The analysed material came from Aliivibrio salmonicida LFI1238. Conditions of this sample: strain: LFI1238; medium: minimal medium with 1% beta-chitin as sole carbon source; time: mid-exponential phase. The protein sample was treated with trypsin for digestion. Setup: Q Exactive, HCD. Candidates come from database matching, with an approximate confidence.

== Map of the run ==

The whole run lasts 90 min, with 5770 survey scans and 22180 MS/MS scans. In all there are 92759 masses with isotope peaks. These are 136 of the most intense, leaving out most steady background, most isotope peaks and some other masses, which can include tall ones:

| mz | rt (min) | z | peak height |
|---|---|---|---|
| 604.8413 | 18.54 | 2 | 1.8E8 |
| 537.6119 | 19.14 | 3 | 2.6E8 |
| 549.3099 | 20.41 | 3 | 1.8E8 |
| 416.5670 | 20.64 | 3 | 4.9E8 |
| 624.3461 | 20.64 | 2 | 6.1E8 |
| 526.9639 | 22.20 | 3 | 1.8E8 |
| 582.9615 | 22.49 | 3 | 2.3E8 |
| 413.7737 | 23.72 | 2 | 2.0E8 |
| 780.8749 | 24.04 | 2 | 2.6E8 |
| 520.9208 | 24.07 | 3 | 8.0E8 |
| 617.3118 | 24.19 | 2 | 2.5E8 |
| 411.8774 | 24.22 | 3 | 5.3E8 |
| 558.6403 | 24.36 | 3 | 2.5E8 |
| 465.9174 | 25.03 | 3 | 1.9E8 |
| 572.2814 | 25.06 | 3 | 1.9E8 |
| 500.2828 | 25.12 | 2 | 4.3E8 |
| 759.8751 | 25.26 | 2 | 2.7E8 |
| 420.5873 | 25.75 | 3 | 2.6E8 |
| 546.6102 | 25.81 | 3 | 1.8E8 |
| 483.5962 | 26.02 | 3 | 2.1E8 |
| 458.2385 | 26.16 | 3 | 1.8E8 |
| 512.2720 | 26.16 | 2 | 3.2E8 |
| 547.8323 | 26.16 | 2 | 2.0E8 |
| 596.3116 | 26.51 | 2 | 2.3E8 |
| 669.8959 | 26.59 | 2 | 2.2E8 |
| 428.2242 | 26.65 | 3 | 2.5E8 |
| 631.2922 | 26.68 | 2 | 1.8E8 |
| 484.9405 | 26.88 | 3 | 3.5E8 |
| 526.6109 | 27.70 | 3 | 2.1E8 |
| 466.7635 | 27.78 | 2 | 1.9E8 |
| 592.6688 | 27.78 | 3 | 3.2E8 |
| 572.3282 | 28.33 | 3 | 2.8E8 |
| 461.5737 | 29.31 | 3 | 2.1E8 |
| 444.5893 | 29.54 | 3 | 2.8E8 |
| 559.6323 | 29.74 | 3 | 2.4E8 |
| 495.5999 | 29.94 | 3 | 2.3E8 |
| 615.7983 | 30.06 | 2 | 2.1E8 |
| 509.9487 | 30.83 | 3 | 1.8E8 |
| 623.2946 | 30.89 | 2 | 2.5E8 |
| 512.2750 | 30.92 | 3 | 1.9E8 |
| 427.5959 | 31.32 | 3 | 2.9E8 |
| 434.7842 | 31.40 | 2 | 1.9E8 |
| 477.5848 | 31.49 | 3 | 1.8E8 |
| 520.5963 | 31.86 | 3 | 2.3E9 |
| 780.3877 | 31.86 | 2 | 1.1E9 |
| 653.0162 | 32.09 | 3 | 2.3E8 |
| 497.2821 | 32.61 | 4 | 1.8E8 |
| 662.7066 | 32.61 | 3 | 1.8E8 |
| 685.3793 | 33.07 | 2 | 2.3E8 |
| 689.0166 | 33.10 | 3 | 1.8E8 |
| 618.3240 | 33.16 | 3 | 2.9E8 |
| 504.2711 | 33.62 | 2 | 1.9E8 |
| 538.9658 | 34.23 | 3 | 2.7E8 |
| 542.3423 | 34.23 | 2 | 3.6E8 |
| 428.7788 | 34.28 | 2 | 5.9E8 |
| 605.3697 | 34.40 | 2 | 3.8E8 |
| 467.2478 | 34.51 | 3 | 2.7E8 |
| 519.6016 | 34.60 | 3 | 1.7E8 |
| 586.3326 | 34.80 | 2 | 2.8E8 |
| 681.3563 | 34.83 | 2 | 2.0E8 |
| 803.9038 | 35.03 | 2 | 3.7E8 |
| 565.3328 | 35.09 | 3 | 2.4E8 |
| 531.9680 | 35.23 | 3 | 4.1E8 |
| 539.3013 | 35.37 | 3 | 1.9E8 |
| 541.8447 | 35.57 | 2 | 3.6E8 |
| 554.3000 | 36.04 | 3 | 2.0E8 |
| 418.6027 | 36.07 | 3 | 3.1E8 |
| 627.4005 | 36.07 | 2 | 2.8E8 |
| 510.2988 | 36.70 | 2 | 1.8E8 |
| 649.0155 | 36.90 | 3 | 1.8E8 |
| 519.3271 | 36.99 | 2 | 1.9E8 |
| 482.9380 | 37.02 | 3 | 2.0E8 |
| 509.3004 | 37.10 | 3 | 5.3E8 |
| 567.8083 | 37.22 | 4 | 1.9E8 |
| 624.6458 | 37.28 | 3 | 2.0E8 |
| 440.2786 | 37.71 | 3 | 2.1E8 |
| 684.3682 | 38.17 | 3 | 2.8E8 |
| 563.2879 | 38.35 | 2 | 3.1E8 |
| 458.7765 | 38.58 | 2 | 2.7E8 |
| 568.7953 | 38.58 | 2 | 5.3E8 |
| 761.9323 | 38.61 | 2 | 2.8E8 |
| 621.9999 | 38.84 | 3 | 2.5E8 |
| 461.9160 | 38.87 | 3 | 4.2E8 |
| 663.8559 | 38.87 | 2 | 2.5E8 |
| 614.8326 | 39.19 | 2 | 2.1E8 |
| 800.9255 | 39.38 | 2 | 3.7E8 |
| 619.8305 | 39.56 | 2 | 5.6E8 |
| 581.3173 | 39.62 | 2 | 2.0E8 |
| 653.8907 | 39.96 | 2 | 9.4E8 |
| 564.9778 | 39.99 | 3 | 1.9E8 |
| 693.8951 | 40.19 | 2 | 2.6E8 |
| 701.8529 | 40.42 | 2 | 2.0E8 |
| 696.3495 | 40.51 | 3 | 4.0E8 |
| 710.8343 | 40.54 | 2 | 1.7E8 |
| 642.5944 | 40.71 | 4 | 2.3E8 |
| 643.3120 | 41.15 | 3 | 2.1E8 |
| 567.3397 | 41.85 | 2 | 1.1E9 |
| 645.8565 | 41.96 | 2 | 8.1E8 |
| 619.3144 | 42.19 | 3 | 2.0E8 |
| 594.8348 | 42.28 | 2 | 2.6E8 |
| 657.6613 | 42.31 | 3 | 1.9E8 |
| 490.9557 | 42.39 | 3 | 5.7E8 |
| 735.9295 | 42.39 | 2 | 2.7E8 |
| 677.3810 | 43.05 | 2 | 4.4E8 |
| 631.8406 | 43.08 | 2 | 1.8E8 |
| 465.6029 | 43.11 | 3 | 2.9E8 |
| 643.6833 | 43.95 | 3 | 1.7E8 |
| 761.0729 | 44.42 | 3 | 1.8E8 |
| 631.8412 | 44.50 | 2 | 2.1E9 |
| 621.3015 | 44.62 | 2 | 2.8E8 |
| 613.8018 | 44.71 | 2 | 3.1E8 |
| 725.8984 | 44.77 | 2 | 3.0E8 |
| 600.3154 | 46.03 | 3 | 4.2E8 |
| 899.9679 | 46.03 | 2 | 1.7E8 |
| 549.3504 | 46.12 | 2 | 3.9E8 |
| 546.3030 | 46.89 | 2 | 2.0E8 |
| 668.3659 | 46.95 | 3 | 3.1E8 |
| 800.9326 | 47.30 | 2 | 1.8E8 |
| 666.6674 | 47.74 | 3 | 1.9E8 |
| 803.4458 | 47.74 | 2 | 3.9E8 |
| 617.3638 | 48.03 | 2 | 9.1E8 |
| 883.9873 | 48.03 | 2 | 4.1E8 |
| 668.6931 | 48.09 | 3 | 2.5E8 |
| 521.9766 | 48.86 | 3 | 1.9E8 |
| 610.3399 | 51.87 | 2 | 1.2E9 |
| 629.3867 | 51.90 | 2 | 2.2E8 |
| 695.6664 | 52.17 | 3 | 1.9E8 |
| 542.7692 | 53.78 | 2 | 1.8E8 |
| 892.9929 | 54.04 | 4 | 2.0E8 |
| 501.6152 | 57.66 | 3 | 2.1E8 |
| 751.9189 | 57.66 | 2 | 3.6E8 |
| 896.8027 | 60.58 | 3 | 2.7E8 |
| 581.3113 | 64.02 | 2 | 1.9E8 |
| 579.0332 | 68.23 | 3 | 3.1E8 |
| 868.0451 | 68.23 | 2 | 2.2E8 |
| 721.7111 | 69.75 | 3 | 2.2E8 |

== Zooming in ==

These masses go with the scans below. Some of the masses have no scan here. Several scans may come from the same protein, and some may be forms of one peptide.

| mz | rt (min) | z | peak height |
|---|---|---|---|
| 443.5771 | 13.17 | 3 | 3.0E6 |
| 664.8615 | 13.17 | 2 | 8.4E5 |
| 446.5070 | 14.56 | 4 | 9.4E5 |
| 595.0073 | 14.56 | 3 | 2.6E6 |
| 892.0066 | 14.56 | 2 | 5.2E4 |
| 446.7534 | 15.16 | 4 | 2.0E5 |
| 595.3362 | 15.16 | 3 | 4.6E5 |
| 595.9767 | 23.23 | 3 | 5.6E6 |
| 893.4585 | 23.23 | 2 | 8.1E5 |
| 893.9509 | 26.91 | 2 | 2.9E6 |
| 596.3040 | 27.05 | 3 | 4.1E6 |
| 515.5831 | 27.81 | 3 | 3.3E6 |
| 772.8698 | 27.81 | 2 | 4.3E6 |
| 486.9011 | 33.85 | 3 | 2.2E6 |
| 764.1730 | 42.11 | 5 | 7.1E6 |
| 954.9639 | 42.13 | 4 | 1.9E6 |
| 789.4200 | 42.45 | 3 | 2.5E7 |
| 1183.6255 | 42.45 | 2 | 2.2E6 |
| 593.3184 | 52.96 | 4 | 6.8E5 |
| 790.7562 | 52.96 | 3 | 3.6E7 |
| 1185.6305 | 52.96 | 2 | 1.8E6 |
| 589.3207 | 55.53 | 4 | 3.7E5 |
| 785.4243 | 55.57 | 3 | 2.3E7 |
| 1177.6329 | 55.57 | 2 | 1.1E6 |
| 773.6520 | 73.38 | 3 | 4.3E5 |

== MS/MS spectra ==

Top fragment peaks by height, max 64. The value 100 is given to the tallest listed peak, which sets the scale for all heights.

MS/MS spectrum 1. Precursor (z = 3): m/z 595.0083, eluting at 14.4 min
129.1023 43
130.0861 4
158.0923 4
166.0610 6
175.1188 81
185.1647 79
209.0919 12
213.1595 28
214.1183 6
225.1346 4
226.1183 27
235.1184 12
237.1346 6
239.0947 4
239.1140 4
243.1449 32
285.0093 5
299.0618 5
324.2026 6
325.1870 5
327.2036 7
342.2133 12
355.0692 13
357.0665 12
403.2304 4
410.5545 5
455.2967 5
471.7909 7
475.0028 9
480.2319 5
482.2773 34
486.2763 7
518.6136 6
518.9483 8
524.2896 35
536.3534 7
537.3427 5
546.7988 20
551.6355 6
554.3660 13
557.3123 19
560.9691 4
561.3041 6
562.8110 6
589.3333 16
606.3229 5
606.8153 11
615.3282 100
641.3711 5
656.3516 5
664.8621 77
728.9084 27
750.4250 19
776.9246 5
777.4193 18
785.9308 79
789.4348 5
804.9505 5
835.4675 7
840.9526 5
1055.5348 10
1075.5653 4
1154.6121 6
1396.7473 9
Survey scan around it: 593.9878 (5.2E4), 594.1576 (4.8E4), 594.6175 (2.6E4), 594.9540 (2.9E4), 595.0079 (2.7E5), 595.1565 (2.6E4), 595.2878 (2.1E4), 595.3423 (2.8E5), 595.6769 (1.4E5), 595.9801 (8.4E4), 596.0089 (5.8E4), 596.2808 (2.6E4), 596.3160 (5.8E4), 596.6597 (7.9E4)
Matched peaks:
175.1188  y1+
403.2304  y3+
750.4250  y6+
482.2773  y8++
546.7988  y9++
615.3282  y10++
664.8621  y11++
728.9084  y12++
486.2763  y12+++
785.9308  y13++
524.2896  y13+++
835.4675  y14++
213.1595  b2+
327.2036  b3+
455.2967  b4+
554.3660  b5+
804.9505  b14++
158.0923  y1-NH3+
1075.5653  y9-NH3+
606.3229  y10-H2O++
606.8153  y10-NH3++
656.3516  y11-NH3++
776.9246  y13-H2O++
777.4193  y13-NH3++
536.3534  b5-H2O+
537.3427  b5-NH3+
557.3123  b10-NH3++
185.1647  a2+
589.3333  precursor-NH3+++
214.1183  int. VN
235.1184  int. PH
237.1346  int. VH
243.1449  int. NK
342.2133  int. VNK
480.2319  int. HEGR
Best match: LVNKVHEGRPHILDR
ID confidence: 0.99
Protein: Carbamoyl phosphate synthase large chain (carB, B6END0)

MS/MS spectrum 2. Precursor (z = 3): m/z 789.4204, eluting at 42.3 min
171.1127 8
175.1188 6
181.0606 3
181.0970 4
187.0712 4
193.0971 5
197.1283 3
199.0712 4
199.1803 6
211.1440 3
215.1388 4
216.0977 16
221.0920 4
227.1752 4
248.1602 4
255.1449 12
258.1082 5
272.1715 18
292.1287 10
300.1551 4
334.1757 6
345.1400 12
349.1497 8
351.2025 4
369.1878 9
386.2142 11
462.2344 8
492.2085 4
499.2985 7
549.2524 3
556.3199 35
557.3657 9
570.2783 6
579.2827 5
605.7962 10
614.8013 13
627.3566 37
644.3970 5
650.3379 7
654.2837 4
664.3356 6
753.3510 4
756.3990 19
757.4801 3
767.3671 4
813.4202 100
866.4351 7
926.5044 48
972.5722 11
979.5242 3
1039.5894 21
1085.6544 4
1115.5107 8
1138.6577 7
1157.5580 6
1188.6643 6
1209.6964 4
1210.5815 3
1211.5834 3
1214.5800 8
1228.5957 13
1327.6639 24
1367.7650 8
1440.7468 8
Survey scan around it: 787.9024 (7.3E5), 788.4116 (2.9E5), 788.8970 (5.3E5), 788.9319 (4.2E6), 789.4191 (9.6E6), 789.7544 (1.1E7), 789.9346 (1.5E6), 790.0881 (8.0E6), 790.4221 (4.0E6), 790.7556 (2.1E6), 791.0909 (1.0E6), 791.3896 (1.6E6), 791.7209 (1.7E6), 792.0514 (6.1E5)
Matched peaks:
175.1188  y1+
272.1715  y2+
386.2142  y3+
499.2985  y4+
556.3199  y5+
627.3566  y6+
756.3990  y7+
813.4202  y8+
926.5044  y9+
1039.5894  y10+
1138.6577  y11+
1209.6964  y12+
1367.7650  y14+
171.1127  b2+
334.1757  b3+
462.2344  b4+
1157.5580  b11+
579.2827  b11++
1228.5957  b12+
614.8013  b12++
1327.6639  b13+
664.3356  b13++
1440.7468  b14+
255.1449  y2-NH3+
369.1878  y3-NH3+
570.2783  b11-H2O++
1210.5815  b12-H2O+
605.7962  b12-H2O++
187.0712  int. DA
193.0971  int. GY-CO
199.1803  int. IL-CO
221.0920  int. GY
227.1752  int. IL
258.1082  int. GEA
292.1287  int. YQ
300.1551  int. LDA
349.1497  int. GYQ
1211.5834  b12-H2O+ M+1
Best match: IGYQLDATHGTAVILGEAGINPR
ID confidence: 0.99
Protein: Carbamoyl phosphate synthase large chain (carB, B6END0)
Likely also present: SQEFISQLSPLVTK [z=2] - b2+ 216.0977, y2+ 248.1602, b3+ 345.1400, b4+ 492.2085, y5+ 557.3657, y6+ 644.3970, y7+ 757.4801, y9+ 972.5722, y10+ 1085.6544

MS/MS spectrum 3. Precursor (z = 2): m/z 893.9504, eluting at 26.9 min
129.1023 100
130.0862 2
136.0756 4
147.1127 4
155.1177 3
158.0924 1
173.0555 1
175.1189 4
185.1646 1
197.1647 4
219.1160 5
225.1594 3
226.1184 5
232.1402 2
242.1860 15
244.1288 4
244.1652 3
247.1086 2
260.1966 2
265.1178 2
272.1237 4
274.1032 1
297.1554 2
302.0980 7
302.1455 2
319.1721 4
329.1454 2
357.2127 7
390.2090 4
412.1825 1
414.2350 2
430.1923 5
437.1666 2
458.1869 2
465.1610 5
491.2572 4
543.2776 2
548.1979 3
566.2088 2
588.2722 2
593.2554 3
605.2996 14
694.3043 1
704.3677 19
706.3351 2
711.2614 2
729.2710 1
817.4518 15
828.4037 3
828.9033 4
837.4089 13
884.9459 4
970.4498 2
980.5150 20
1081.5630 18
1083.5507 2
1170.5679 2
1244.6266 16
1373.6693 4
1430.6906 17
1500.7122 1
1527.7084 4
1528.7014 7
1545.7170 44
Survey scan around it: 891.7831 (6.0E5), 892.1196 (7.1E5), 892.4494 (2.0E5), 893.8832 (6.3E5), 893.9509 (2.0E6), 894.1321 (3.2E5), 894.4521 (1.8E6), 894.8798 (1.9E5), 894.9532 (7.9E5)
Matched peaks:
175.1189  y1+
232.1402  y2+
319.1721  y3+
390.2090  y4+
491.2572  y5+
605.2996  y6+
704.3677  y7+
817.4518  y8+
980.5150  y9+
1081.5630  y10+
1244.6266  y11+
1373.6693  y12+
1430.6906  y13+
1545.7170  y14+
837.4089  y15++
242.1860  b2+
357.2127  b3+
414.2350  b4+
543.2776  b5+
706.3351  b6+
970.4498  b8+
158.0924  y1-NH3+
302.1455  y3-NH3+
588.2722  y6-NH3+
1527.7084  y14-H2O+
1528.7014  y14-NH3+
828.4037  y15-H2O++
828.9033  y15-NH3++
225.1594  b2-NH3+
884.9459  precursor-H2O++
173.0555  int. N(deam)G
244.1288  int. KN(deam)
247.1086  int. YT-H2O
265.1178  int. YT
302.0980  int. N(deam)GE
430.1923  int. KN(deam)GE
465.1610  int. N(deam)GEY
136.0756  Imm-Y
Best match: IKN(deam)GEYTYIVNTASGR
ID confidence: 0.99
Protein: Carbamoyl phosphate synthase large chain (carB, B6END0)

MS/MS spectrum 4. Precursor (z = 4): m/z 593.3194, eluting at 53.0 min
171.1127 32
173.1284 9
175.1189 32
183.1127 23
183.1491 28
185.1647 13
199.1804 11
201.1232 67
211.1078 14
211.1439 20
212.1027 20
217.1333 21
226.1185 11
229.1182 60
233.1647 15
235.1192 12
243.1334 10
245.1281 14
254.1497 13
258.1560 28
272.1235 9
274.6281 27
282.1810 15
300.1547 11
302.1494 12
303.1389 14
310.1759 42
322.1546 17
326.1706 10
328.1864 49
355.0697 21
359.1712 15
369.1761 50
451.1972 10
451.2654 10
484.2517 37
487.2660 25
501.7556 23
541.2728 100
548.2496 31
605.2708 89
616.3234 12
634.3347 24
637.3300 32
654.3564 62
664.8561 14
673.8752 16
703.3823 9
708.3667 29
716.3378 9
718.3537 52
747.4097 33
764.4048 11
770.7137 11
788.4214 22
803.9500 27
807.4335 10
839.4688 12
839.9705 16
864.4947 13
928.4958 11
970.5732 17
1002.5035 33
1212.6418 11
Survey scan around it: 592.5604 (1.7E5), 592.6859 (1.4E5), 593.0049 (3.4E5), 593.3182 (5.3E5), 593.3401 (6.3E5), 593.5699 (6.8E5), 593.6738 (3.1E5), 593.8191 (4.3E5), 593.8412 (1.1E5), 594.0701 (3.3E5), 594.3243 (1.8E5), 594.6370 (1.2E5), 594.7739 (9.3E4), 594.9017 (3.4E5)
Matched peaks:
175.1189  y1+
322.1546  y2+
451.1972  y3+
548.2496  y4+
274.6281  y4++
605.2708  y5+
303.1389  y5++
718.3537  y6+
928.4958  y8+
229.1182  b2+
328.1864  b3+
258.1560  y2-CH4SO+
484.2517  y4-CH4SO+
541.2728  y5-CH4SO+
654.3564  y6-CH4SO+
864.4947  y8-CH4SO+
211.1078  b2-H2O+
310.1759  b3-H2O+
201.1232  a2+
254.1497  int. PGV
272.1235  int. GVD
302.1494  int. FPG
326.1706  int. DPL
359.1712  int. PFN
369.1761  int. PGVD
487.2660  int. PFNK
634.3347  int. PFNKF
Best match: EVVLPFNKFPGVDPLLGPEM(ox)R
ID confidence: 0.90
Protein: Carbamoyl phosphate synthase large chain (carB, B6END0)

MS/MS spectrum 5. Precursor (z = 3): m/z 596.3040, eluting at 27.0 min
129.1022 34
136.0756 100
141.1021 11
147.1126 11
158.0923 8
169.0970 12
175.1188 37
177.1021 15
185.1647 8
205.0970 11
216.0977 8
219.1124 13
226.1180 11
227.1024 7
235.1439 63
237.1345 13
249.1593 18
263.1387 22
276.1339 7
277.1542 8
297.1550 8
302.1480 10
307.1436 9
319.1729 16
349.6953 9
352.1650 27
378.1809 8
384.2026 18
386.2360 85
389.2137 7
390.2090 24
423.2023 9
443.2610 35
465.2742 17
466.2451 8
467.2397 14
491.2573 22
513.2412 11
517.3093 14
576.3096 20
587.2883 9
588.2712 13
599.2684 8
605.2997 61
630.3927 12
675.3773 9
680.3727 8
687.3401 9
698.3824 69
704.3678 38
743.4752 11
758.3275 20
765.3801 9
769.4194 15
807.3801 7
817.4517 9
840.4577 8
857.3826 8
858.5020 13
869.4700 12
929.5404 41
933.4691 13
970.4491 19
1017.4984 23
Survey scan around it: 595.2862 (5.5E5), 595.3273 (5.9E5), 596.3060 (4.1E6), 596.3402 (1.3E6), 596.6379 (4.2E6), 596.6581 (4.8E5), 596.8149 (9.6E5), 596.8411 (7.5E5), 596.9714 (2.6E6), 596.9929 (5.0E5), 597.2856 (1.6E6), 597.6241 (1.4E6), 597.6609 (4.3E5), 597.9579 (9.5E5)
Same neutral mass as scan 3, in a different charge state and at about the same time. Shared peaks include scan 3's b8+, y1+, y3+, y4+, y5+, y6+, y7+ and y8+.
Matched peaks:
175.1188  y1+
319.1729  y3+
390.2090  y4+
491.2573  y5+
605.2997  y6+
704.3678  y7+
817.4517  y8+
687.3401  y12++
807.3801  b7+
970.4491  b8+
158.0923  y1-NH3+
302.1480  y3-NH3+
587.2883  y6-H2O+
588.2712  y6-NH3+
263.1387  b5-H2O++
216.0977  int. ASG
136.0756  Imm-Y
Best match: IKN(deam)GEYTYIVNTASGR
ID confidence: 0.75
Protein: Carbamoyl phosphate synthase large chain (carB, B6END0), if the peptide is right

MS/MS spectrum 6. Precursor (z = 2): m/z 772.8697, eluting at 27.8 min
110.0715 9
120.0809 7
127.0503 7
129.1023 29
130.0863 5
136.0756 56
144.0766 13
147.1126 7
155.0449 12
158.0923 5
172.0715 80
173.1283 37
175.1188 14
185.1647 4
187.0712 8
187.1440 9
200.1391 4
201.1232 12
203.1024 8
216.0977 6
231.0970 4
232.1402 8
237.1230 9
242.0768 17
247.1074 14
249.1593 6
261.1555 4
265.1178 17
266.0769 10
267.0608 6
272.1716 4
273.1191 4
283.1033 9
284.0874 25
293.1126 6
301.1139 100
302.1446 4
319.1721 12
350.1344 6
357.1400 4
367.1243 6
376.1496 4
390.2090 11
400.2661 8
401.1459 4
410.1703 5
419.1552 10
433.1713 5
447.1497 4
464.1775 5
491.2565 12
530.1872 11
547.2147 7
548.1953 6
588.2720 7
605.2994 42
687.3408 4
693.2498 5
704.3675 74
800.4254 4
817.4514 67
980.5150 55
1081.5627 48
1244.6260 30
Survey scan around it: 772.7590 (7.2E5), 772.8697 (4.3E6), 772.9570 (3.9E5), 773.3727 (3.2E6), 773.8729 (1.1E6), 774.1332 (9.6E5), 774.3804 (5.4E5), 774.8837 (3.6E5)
Against scan 3, this peptide measures about 242.16 Da lighter. Shared peaks include scan 3's y4+, y5+, y6+, y7+, y8+, y9+, y10+ and y11+. Moved by the same mass: that scan's b4+ to 172.0715 (b2+ here), b5+ to 301.1139 (b3+ here), b6+ to 464.1775 (b4+ here).
Matched peaks:
175.1188  y1+
232.1402  y2+
319.1721  y3+
390.2090  y4+
491.2565  y5+
605.2994  y6+
704.3675  y7+
817.4514  y8+
980.5150  y9+
1081.5627  y10+
1244.6260  y11+
687.3408  y12++
172.0715  b2+
301.1139  b3+
464.1775  b4+
158.0923  y1-NH3+
302.1446  y3-NH3+
588.2720  y6-NH3+
800.4254  y8-NH3+
155.0449  b2-NH3+
283.1033  b3-H2O+
284.0874  b3-NH3+
447.1497  b4-NH3+
547.2147  b5-H2O+
548.1953  b5-NH3+
144.0766  a2+
273.1191  a3+
187.0712  int. GE
216.0977  int. NT
237.1230  int. YT-CO
247.1074  int. YT-H2O
265.1178  int. YT
293.1126  int. EY
350.1344  int. GEY
136.0756  Imm-Y
Best match: NGEYTYIVNTASGR
ID confidence: 0.99
Protein: Carbamoyl phosphate synthase large chain (carB, B6END0)

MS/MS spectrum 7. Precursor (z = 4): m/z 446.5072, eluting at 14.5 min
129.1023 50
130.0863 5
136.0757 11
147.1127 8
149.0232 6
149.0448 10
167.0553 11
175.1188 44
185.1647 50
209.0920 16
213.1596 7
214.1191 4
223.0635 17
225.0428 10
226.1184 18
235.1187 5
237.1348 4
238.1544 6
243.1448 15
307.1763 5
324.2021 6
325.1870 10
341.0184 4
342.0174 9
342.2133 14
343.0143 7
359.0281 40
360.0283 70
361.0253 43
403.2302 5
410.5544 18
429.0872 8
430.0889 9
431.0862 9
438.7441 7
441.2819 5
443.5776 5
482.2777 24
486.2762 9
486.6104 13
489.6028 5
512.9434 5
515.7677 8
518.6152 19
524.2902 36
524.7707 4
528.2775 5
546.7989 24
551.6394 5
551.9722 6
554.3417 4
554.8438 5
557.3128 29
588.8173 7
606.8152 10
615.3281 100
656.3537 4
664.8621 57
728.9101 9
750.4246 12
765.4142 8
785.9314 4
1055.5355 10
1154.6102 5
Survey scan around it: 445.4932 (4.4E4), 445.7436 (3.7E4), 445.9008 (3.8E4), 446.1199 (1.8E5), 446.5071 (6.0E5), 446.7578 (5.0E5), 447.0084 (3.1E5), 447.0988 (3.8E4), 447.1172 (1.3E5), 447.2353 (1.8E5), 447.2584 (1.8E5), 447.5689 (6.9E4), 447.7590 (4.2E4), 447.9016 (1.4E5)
The same neutral mass as scan 1, in a different charge state and at about the same time. Recurring here: that scan's y8++, y9++, y10++, y11++, y12++, y12+++, y13++ and y13+++.
Matched peaks:
175.1188  y1+
403.2302  y3+
750.4246  y6+
482.2777  y8++
546.7989  y9++
615.3281  y10++
410.5544  y10+++
664.8621  y11++
443.5776  y11+++
728.9101  y12++
486.2762  y12+++
785.9314  y13++
524.2902  y13+++
557.3128  y14+++
213.1596  b2+
606.8152  y10-NH3++
656.3537  y11-NH3++
185.1647  a2+
214.1191  int. VN
235.1187  int. PH
237.1348  int. VH
243.1448  int. NK
342.2133  int. VNK
441.2819  int. VNKV
486.6104  y12+++ M+1
Best match: LVNKVHEGRPHILDR
ID confidence: 0.99
Protein: Carbamoyl phosphate synthase large chain (carB, B6END0)

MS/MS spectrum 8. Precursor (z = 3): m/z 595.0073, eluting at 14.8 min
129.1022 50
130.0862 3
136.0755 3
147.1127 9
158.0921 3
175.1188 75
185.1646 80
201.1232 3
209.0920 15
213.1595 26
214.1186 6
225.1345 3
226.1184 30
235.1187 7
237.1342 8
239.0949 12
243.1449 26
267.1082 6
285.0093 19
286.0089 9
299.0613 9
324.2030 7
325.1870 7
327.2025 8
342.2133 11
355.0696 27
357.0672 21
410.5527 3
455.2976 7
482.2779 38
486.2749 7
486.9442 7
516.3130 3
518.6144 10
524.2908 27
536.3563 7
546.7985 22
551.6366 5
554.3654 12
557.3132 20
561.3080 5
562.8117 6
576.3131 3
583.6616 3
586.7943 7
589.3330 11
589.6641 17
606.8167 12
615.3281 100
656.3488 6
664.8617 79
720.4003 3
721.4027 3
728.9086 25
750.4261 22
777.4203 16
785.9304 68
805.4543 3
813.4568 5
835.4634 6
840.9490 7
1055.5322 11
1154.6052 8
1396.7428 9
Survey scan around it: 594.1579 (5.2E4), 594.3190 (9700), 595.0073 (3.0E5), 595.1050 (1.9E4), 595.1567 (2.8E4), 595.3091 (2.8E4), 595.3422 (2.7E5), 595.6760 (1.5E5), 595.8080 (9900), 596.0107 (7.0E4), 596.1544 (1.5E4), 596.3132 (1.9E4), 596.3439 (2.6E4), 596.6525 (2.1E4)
The same neutral mass as scan 7, at another charge and at about the same time. Recurring here: that scan's y8++, y9++, y10++, y11++, y12++, y12+++, y13++ and y13+++.
Matched peaks:
175.1188  y1+
516.3130  y4+
750.4261  y6+
482.2779  y8++
546.7985  y9++
615.3281  y10++
664.8617  y11++
728.9086  y12++
486.2749  y12+++
785.9304  y13++
524.2908  y13+++
835.4634  y14++
213.1595  b2+
327.2025  b3+
455.2976  b4+
554.3654  b5+
158.0921  y1-NH3+
606.8167  y10-NH3++
656.3488  y11-NH3++
720.4003  y12-NH3++
777.4203  y13-NH3++
536.3563  b5-H2O+
557.3132  b10-NH3++
185.1646  a2+
589.3330  precursor-NH3+++
214.1186  int. VN
235.1187  int. PH
237.1342  int. VH
243.1449  int. NK
267.1082  int. HE
342.2133  int. VNK
576.3131  int. PHILD
589.6641  precursor-NH3+++ M+1
Best match: LVNKVHEGRPHILDR
ID confidence: 0.99
Protein: Carbamoyl phosphate synthase large chain (carB, B6END0)

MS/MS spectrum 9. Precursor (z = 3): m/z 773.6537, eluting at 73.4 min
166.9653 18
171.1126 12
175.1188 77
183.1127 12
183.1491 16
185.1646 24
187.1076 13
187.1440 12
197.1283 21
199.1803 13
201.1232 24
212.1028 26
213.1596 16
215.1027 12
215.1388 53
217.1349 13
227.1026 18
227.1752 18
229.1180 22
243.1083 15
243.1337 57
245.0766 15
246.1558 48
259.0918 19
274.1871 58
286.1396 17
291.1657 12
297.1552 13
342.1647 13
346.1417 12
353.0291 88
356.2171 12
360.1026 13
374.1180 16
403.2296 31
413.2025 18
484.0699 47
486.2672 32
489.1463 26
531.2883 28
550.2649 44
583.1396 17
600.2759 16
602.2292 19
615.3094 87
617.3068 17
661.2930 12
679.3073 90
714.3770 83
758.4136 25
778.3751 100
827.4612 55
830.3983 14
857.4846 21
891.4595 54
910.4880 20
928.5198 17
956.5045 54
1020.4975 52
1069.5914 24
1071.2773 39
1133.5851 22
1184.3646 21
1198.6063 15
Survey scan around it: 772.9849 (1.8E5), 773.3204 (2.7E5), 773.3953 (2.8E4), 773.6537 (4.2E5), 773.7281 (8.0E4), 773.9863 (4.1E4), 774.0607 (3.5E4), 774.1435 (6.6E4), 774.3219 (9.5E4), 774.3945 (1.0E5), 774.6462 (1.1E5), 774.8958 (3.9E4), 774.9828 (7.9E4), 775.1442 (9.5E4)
Matched peaks: no assignments
Best match: unidentified

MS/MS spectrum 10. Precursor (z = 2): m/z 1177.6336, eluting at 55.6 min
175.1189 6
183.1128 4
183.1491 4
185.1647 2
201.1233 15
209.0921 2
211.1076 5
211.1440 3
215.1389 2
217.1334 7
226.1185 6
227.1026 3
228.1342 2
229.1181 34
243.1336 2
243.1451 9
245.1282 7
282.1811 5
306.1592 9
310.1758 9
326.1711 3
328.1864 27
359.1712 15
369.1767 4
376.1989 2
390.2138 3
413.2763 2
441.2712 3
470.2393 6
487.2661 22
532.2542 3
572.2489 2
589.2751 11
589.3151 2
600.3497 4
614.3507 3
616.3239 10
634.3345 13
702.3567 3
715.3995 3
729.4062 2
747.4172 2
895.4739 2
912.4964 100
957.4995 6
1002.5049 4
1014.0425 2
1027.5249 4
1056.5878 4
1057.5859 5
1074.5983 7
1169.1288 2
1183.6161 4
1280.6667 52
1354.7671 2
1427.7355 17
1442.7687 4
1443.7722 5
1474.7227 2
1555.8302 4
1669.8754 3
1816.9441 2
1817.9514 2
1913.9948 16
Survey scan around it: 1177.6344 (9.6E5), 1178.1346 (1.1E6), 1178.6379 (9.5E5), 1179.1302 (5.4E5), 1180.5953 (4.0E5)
Against scan 4, this peptide measures about 16.00 Da lighter. Recurring here: that scan's b2+, b3+ and y1+. Shifted by that mass: scan 4's y2+ to 306.1592, y4+ to 532.2542, y5+ to 589.2751, y6+ to 702.3567, y8+ to 912.4964.
Matched peaks:
175.1189  y1+
306.1592  y2+
532.2542  y4+
589.2751  y5+
702.3567  y6+
912.4964  y8+
1027.5249  y9+
1183.6161  y11+
1280.6667  y12+
1427.7355  y13+
1555.8302  y14+
1669.8754  y15+
1816.9441  y16+
1913.9948  y17+
957.4995  y17++
1014.0425  y18++
229.1181  b2+
328.1864  b3+
441.2712  b4+
1074.5983  b9+
1442.7687  b13+
572.2489  y5-NH3+
895.4739  y8-NH3+
211.1076  b2-H2O+
310.1758  b3-H2O+
1056.5878  b9-H2O+
201.1233  a2+
413.2763  a4+
1169.1288  precursor-NH3++
183.1491  int. LP-CO
209.0921  int. PE-H2O
211.1440  int. LP
217.1334  int. PF-CO
227.1026  int. PE
243.1451  int. NK
245.1282  int. PF
326.1711  int. DPL
359.1712  int. PFN
369.1767  int. PGVD
390.2138  int. FNK
487.2661  int. PFNK
634.3345  int. PFNKF
1057.5859  b9-H2O+ M+1
1443.7722  b13+ M+1
1817.9514  y16+ M+1
Best match: EVVLPFNKFPGVDPLLGPEMR
ID confidence: 0.99
Protein: Carbamoyl phosphate synthase large chain (carB, B6END0)

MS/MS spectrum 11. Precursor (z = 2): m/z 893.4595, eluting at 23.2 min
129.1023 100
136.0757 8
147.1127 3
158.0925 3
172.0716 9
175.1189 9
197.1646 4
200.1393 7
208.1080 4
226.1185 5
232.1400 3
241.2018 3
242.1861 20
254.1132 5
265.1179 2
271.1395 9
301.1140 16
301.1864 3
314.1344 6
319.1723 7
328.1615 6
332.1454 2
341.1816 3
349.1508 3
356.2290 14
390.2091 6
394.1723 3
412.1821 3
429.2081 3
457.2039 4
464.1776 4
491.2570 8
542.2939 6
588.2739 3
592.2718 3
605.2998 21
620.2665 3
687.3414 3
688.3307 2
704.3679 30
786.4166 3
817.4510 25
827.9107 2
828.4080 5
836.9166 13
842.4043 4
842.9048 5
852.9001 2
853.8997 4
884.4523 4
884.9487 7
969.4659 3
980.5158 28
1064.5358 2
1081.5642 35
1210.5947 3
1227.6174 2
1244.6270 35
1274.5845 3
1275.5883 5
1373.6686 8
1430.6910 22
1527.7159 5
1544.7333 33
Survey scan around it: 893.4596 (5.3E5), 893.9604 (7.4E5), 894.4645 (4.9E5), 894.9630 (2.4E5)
Compared with scan 3, the neutral mass is about 0.98 Da lighter. The peaks in common include that scan's y6+, y7+, y8+, y9+, y10+, y11+, y12+ and y13+. Shifted by that mass, divided by the ion's charge: that scan's b3+ to 356.2290, b5+ to 542.2939, b8+ to 969.4659, y14+ to 1544.7333, y15++ to 836.9166.
Matched peaks:
175.1189  y1+
232.1400  y2+
319.1723  y3+
390.2091  y4+
491.2570  y5+
605.2998  y6+
704.3679  y7+
817.4510  y8+
980.5158  y9+
1081.5642  y10+
1244.6270  y11+
1373.6686  y12+
687.3414  y12++
1430.6910  y13+
1544.7333  y14+
836.9166  y15++
242.1861  b2+
356.2290  b3+
542.2939  b5+
969.4659  b8+
158.0925  y1-NH3+
588.2739  y6-NH3+
1527.7159  y14-NH3+
827.9107  y15-H2O++
828.4080  y15-NH3++
688.3307  b6-NH3+
1064.5358  b9-H2O+
884.4523  precursor-H2O++
884.9487  precursor-NH3++
172.0716  int. NG
265.1179  int. YT
301.1140  int. NGE
429.2081  int. KNGE
464.1776  int. NGEY
136.0757  Imm-Y
Best match: IKNGEYTYIVNTASGR
ID confidence: 0.99
Protein: Carbamoyl phosphate synthase large chain (carB, B6END0)

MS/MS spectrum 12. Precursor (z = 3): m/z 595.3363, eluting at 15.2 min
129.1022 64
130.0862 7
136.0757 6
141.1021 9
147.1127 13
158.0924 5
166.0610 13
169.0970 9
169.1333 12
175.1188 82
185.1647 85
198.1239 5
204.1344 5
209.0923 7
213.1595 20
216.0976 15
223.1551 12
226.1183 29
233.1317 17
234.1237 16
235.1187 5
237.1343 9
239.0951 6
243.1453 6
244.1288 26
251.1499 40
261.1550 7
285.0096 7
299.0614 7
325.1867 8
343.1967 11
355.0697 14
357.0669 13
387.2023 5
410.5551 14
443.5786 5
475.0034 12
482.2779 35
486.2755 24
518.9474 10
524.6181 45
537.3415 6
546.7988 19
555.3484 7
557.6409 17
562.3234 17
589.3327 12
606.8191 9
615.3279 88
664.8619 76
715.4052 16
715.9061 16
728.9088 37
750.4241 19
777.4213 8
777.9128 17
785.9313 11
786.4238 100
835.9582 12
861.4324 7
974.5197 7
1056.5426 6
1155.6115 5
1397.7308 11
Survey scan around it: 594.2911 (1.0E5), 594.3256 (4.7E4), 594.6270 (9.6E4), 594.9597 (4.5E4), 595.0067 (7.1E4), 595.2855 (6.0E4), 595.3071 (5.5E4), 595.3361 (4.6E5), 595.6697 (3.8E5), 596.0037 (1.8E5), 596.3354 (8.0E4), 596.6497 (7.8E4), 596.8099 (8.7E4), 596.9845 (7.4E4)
Compared with scan 1, this peptide measures about 0.98 Da heavier. The peaks in common include that scan's y1+, y6+, y8++, y9++, y10++, y11++, y12++ and y12+++. Shifted by that mass, divided by the ion's charge: scan 1's b5+ to 555.3484, y13++ to 786.4238, y13+++ to 524.6181, y14++ to 835.9582.
Matched peaks:
175.1188  y1+
750.4241  y6+
482.2779  y8++
546.7988  y9++
615.3279  y10++
664.8619  y11++
728.9088  y12++
486.2755  y12+++
786.4238  y13++
524.6181  y13+++
835.9582  y14++
557.6409  y14+++
213.1595  b2+
555.3484  b5+
158.0924  y1-NH3+
606.8191  y10-NH3++
777.4213  y13-H2O++
777.9128  y13-NH3++
537.3415  b5-H2O+
185.1647  a2+
589.3327  precursor-H2O+++
223.1551  int. HI-CO
235.1187  int. PH
237.1343  int. VH
244.1288  int. N(deam)K
251.1499  int. HI
343.1967  int. VN(deam)K
Best match: LVN(deam)KVHEGRPHILDR
ID confidence: 0.99
Protein: Carbamoyl phosphate synthase large chain (carB, B6END0)

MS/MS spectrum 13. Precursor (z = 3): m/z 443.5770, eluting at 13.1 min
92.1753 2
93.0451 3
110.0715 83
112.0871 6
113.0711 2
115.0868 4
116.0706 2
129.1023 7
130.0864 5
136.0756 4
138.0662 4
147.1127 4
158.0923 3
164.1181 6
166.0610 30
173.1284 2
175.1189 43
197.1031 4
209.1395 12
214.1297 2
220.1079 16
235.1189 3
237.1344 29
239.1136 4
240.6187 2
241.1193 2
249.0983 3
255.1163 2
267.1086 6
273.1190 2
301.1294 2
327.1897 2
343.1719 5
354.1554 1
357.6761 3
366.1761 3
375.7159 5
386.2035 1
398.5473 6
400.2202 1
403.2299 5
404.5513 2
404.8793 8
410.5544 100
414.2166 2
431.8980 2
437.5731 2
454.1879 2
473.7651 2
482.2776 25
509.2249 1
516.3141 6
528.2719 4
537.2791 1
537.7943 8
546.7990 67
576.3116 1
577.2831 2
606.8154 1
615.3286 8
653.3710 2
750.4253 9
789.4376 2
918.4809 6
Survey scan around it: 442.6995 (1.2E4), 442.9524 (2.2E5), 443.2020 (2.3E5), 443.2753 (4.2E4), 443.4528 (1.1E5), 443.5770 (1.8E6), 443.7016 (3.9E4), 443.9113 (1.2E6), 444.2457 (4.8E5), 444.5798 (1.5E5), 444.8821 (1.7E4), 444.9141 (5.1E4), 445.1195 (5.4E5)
Against scan 7, this peptide measures about 454.29 Da lighter. Shared peaks include that scan's y1+, y3+, y6+, y8++, y9++, y10++ and y10+++.
Matched peaks:
175.1189  y1+
403.2299  y3+
516.3141  y4+
653.3710  y5+
327.1897  y5++
750.4253  y6+
375.7159  y6++
482.2776  y8++
546.7990  y9++
615.3286  y10++
410.5544  y10+++
237.1344  b2+
366.1761  b3+
158.0923  y1-NH3+
273.1190  y2-NH3+
386.2035  y3-NH3+
473.7651  y8-NH3++
537.7943  y9-H2O++
606.8154  y10-NH3++
209.1395  a2+
437.5731  precursor-H2O+++
214.1297  int. GR
235.1189  int. PH
239.1136  int. HE-CO
249.0983  int. HE-H2O
267.1086  int. HE
343.1719  int. EGR
576.3116  int. PHILD
110.0715  Imm-H
112.0871  Imm-R-NH3
Best match: VHEGRPHILDR
ID confidence: 0.99
Protein: Carbamoyl phosphate synthase large chain (carB, B6END0)

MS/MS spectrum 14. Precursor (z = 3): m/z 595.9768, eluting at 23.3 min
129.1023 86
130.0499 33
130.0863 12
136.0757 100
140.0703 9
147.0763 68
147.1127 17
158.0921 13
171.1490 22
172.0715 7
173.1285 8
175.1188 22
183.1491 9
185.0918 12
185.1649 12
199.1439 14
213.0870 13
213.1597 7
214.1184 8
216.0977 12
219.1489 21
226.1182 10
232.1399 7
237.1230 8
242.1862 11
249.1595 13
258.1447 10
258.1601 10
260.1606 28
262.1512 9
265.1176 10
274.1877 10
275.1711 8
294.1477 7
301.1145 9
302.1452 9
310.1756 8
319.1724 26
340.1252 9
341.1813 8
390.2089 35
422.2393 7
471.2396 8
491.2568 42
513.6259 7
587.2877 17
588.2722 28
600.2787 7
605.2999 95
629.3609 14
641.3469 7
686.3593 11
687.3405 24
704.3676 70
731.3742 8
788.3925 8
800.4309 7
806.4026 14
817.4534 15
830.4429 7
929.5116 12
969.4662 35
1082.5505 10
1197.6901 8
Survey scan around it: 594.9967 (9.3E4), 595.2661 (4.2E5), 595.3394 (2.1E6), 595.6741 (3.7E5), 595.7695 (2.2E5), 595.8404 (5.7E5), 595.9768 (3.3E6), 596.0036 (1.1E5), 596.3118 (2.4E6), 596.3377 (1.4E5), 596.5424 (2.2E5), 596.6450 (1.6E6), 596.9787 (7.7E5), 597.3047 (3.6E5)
The same neutral mass as scan 11, in a different charge state and at about the same time. Shared peaks include that scan's y2+, y3+, y4+, y5+, y6+, y7+, y8+ and y12++.
Matched peaks:
175.1188  y1+
232.1399  y2+
319.1724  y3+
390.2089  y4+
491.2568  y5+
605.2999  y6+
704.3676  y7+
817.4534  y8+
687.3405  y12++
242.1862  b2+
806.4026  b7+
969.4662  b8+
1082.5505  b9+
158.0921  y1-NH3+
302.1452  y3-NH3+
587.2877  y6-H2O+
588.2722  y6-NH3+
294.1477  y6-H2O++
686.3593  y7-H2O+
800.4309  y8-NH3+
788.3925  b7-H2O+
172.0715  int. NG
185.1649  int. IV-CO
213.1597  int. IV
214.1184  int. VN
216.0977  int. NT
237.1230  int. YT-CO
265.1176  int. YT
301.1145  int. NGE
136.0757  Imm-Y
Best match: IKNGEYTYIVNTASGR
ID confidence: 0.98
Protein: Carbamoyl phosphate synthase large chain (carB, B6END0)

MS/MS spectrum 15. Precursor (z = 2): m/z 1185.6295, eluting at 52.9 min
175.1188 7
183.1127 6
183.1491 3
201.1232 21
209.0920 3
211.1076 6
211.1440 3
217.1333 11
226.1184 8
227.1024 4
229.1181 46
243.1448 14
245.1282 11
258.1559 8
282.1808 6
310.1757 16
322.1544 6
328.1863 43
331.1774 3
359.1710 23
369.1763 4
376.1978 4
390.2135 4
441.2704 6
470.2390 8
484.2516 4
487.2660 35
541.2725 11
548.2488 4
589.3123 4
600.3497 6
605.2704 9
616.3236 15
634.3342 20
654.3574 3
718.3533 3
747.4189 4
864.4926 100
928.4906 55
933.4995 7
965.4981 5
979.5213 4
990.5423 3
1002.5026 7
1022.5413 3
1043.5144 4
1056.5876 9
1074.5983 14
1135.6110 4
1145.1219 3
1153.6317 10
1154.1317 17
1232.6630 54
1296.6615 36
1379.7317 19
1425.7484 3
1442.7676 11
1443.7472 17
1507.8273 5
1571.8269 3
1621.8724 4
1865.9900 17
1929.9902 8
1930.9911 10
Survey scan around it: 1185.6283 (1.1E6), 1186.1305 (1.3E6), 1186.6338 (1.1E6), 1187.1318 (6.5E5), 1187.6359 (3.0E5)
Same neutral mass as scan 4, in a different charge state and at about the same time. The peaks in common include that scan's b2+, b3+, y1+, y2+, y4+, y5+, y6+ and y8+.
Matched peaks:
175.1188  y1+
322.1544  y2+
548.2488  y4+
605.2704  y5+
718.3533  y6+
928.4906  y8+
1043.5144  y9+
1296.6615  y12+
1571.8269  y14+
1929.9902  y17+
965.4981  y17++
229.1181  b2+
328.1863  b3+
441.2704  b4+
1074.5983  b9+
1442.7676  b13+
258.1559  y2-CH4SO+
484.2516  y4-CH4SO+
541.2725  y5-CH4SO+
654.3574  y6-CH4SO+
864.4926  y8-CH4SO+
979.5213  y9-CH4SO+
1135.6110  y11-CH4SO+
1232.6630  y12-CH4SO+
1379.7317  y13-CH4SO+
1507.8273  y14-CH4SO+
1621.8724  y15-CH4SO+
1865.9900  y17-CH4SO+
933.4995  y17-CH4SO++
211.1076  b2-H2O+
310.1757  b3-H2O+
1056.5876  b9-H2O+
1153.6317  b10-H2O+
1425.7484  b13-NH3+
201.1232  a2+
183.1491  int. LP-CO
209.0920  int. PE-H2O
211.1440  int. LP
217.1333  int. PF-CO
227.1024  int. PE
243.1448  int. NK
245.1282  int. PF
359.1710  int. PFN
369.1763  int. PGVD
390.2135  int. FNK
487.2660  int. PFNK
634.3342  int. PFNKF
1930.9911  y17+ M+1
Best match: EVVLPFNKFPGVDPLLGPEM(ox)R
ID confidence: 0.99
Protein: Carbamoyl phosphate synthase large chain (carB, B6END0)

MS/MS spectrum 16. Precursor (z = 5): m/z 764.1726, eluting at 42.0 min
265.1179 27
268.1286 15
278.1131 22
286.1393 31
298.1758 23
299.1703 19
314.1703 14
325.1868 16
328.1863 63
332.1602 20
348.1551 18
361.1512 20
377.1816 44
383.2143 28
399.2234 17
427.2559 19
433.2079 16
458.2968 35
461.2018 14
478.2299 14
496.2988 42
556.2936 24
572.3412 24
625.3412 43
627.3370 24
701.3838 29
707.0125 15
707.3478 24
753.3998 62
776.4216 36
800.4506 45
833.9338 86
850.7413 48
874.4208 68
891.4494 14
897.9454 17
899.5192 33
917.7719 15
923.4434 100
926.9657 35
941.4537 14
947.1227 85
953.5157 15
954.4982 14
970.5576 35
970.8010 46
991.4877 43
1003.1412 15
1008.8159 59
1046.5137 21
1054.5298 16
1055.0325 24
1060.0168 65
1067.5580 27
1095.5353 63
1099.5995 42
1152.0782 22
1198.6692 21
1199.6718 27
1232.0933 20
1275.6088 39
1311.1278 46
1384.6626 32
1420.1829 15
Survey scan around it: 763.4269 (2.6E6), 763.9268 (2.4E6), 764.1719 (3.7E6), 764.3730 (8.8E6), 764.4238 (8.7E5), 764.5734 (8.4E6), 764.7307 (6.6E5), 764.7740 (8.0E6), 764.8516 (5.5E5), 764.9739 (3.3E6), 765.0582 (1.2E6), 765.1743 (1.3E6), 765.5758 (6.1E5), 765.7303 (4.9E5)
Matched peaks:
383.2143  y3+
496.2988  y4+
625.3412  y5+
753.3998  y6+
953.5157  y8+
1067.5580  y9+
776.4216  y13++
833.9338  y14++
556.2936  y14+++
891.4494  y15++
926.9657  y16++
991.4877  y17++
1060.0168  y18++
707.0125  y18+++
1095.5353  y19++
1152.0782  y20++
1232.0933  y21++
1275.6088  y22++
850.7413  y22+++
1311.1278  y23++
874.4208  y23+++
1384.6626  y24++
923.4434  y24+++
1420.1829  y25++
947.1227  y25+++
970.8010  y26+++
1008.8159  y27+++
1046.5137  y28+++
377.1816  b3+
478.2299  b4+
461.2018  b4-NH3+
265.1179  int. YT
278.1131  int. NY
299.1703  int. LNA
361.1512  int. SC(cam)L
707.3478  y18+++ M+1
Best match: VNYTTTLNAAFASC(cam)LAHEADDRNTINSLQELHAR
ID confidence: 0.99
Protein: Carbamoyl phosphate synthase large chain (carB, B6END0)
Likely also present: DVIVEAVVENPTIK [z=2] - b3+ 328.1863, b4+ 427.2559, y4+ 458.2968, y5+ 572.3412, b6+ 627.3370, y6+ 701.3838, y7+ 800.4506, y8+ 899.5192, y9+ 970.5576, y10+ 1099.5995, y11+ 1198.6692

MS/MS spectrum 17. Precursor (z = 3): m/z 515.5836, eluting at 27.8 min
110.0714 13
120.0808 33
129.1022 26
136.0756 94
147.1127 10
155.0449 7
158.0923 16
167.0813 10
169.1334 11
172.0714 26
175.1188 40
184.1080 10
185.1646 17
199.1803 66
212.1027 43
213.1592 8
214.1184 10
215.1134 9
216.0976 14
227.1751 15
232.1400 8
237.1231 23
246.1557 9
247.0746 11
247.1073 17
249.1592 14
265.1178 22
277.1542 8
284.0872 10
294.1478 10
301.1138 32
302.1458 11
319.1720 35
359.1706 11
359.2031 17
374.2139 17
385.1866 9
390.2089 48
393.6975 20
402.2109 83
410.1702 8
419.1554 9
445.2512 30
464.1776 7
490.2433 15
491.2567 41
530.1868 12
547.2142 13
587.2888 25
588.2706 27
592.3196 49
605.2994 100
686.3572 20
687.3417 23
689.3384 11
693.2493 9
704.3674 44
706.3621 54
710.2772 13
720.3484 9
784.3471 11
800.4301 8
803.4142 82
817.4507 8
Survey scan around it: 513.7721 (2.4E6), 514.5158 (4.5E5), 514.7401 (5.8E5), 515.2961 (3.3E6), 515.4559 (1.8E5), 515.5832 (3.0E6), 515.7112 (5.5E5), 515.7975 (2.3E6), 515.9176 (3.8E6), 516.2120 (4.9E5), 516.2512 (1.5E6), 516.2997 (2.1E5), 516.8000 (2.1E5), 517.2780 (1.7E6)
Same neutral mass as scan 6, at another charge and at about the same time. Shared peaks include that scan's y2+, y3+, y4+, y5+, y6+, y7+, y8+ and y12++.
Matched peaks:
175.1188  y1+
232.1400  y2+
319.1720  y3+
390.2089  y4+
491.2567  y5+
605.2994  y6+
704.3674  y7+
817.4507  y8+
687.3417  y12++
172.0714  b2+
301.1138  b3+
464.1776  b4+
158.0923  y1-NH3+
215.1134  y2-NH3+
302.1458  y3-NH3+
587.2888  y6-H2O+
588.2706  y6-NH3+
294.1478  y6-H2O++
686.3572  y7-H2O+
800.4301  y8-NH3+
155.0449  b2-NH3+
284.0872  b3-NH3+
547.2142  b5-H2O+
710.2772  b6-H2O+
185.1646  int. IV-CO
213.1592  int. IV
214.1184  int. VN
216.0976  int. NT
237.1231  int. YT-CO
247.1073  int. YT-H2O
249.1592  int. YI-CO
265.1178  int. YT
277.1542  int. YI
136.0756  Imm-Y
Best match: NGEYTYIVNTASGR
ID confidence: 0.99
Protein: Carbamoyl phosphate synthase large chain (carB, B6END0)

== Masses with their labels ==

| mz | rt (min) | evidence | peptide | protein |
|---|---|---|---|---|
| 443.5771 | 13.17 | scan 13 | VHEGRPHILDR | carB |
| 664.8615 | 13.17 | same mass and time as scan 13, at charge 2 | VHEGRPHILDR | carB |
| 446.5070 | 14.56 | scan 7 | LVNKVHEGRPHILDR | carB |
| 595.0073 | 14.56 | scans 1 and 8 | LVNKVHEGRPHILDR | carB |
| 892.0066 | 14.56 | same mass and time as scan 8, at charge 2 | LVNKVHEGRPHILDR | carB |
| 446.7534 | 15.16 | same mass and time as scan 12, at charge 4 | LVN(deam)KVHEGRPHILDR | carB |
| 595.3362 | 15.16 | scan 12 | LVN(deam)KVHEGRPHILDR | carB |
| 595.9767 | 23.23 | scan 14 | IKNGEYTYIVNTASGR | carB |
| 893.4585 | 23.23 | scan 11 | IKNGEYTYIVNTASGR | carB |
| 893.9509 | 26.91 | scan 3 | IKN(deam)GEYTYIVNTASGR | carB |
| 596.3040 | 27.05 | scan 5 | IKN(deam)GEYTYIVNTASGR (uncertain) | carB, if the peptide is right |
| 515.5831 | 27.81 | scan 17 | NGEYTYIVNTASGR | carB |
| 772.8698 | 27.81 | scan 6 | NGEYTYIVNTASGR | carB |
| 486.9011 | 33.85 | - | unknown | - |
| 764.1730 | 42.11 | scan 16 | VNYTTTLNAAFASC(cam)LAHEADDRNTINSLQELHAR | carB |
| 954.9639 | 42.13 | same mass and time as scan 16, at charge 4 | VNYTTTLNAAFASC(cam)LAHEADDRNTINSLQELHAR | carB |
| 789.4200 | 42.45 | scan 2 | IGYQLDATHGTAVILGEAGINPR | carB |
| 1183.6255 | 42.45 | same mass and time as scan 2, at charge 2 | IGYQLDATHGTAVILGEAGINPR | carB |
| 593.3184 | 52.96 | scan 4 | EVVLPFNKFPGVDPLLGPEM(ox)R | carB |
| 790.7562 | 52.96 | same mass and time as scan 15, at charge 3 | EVVLPFNKFPGVDPLLGPEM(ox)R | carB |
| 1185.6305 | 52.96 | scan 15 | EVVLPFNKFPGVDPLLGPEM(ox)R | carB |
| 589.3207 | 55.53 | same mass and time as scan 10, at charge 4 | EVVLPFNKFPGVDPLLGPEMR | carB |
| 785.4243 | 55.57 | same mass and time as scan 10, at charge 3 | EVVLPFNKFPGVDPLLGPEMR | carB |
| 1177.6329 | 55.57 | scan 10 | EVVLPFNKFPGVDPLLGPEMR | carB |
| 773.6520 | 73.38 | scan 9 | unknown | - |

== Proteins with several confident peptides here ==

- Scans 1, 2, 3, 4, 6, 7, 8, 10, 11, 12, 13, 14, 15, 16 and 17: 7 peptides of Carbamoyl phosphate synthase large chain (carB, B6END0). These scans cover residues 891-911, 966-1019 and 1037-1070 of its 1076 residues. Scan 5 may belong here too.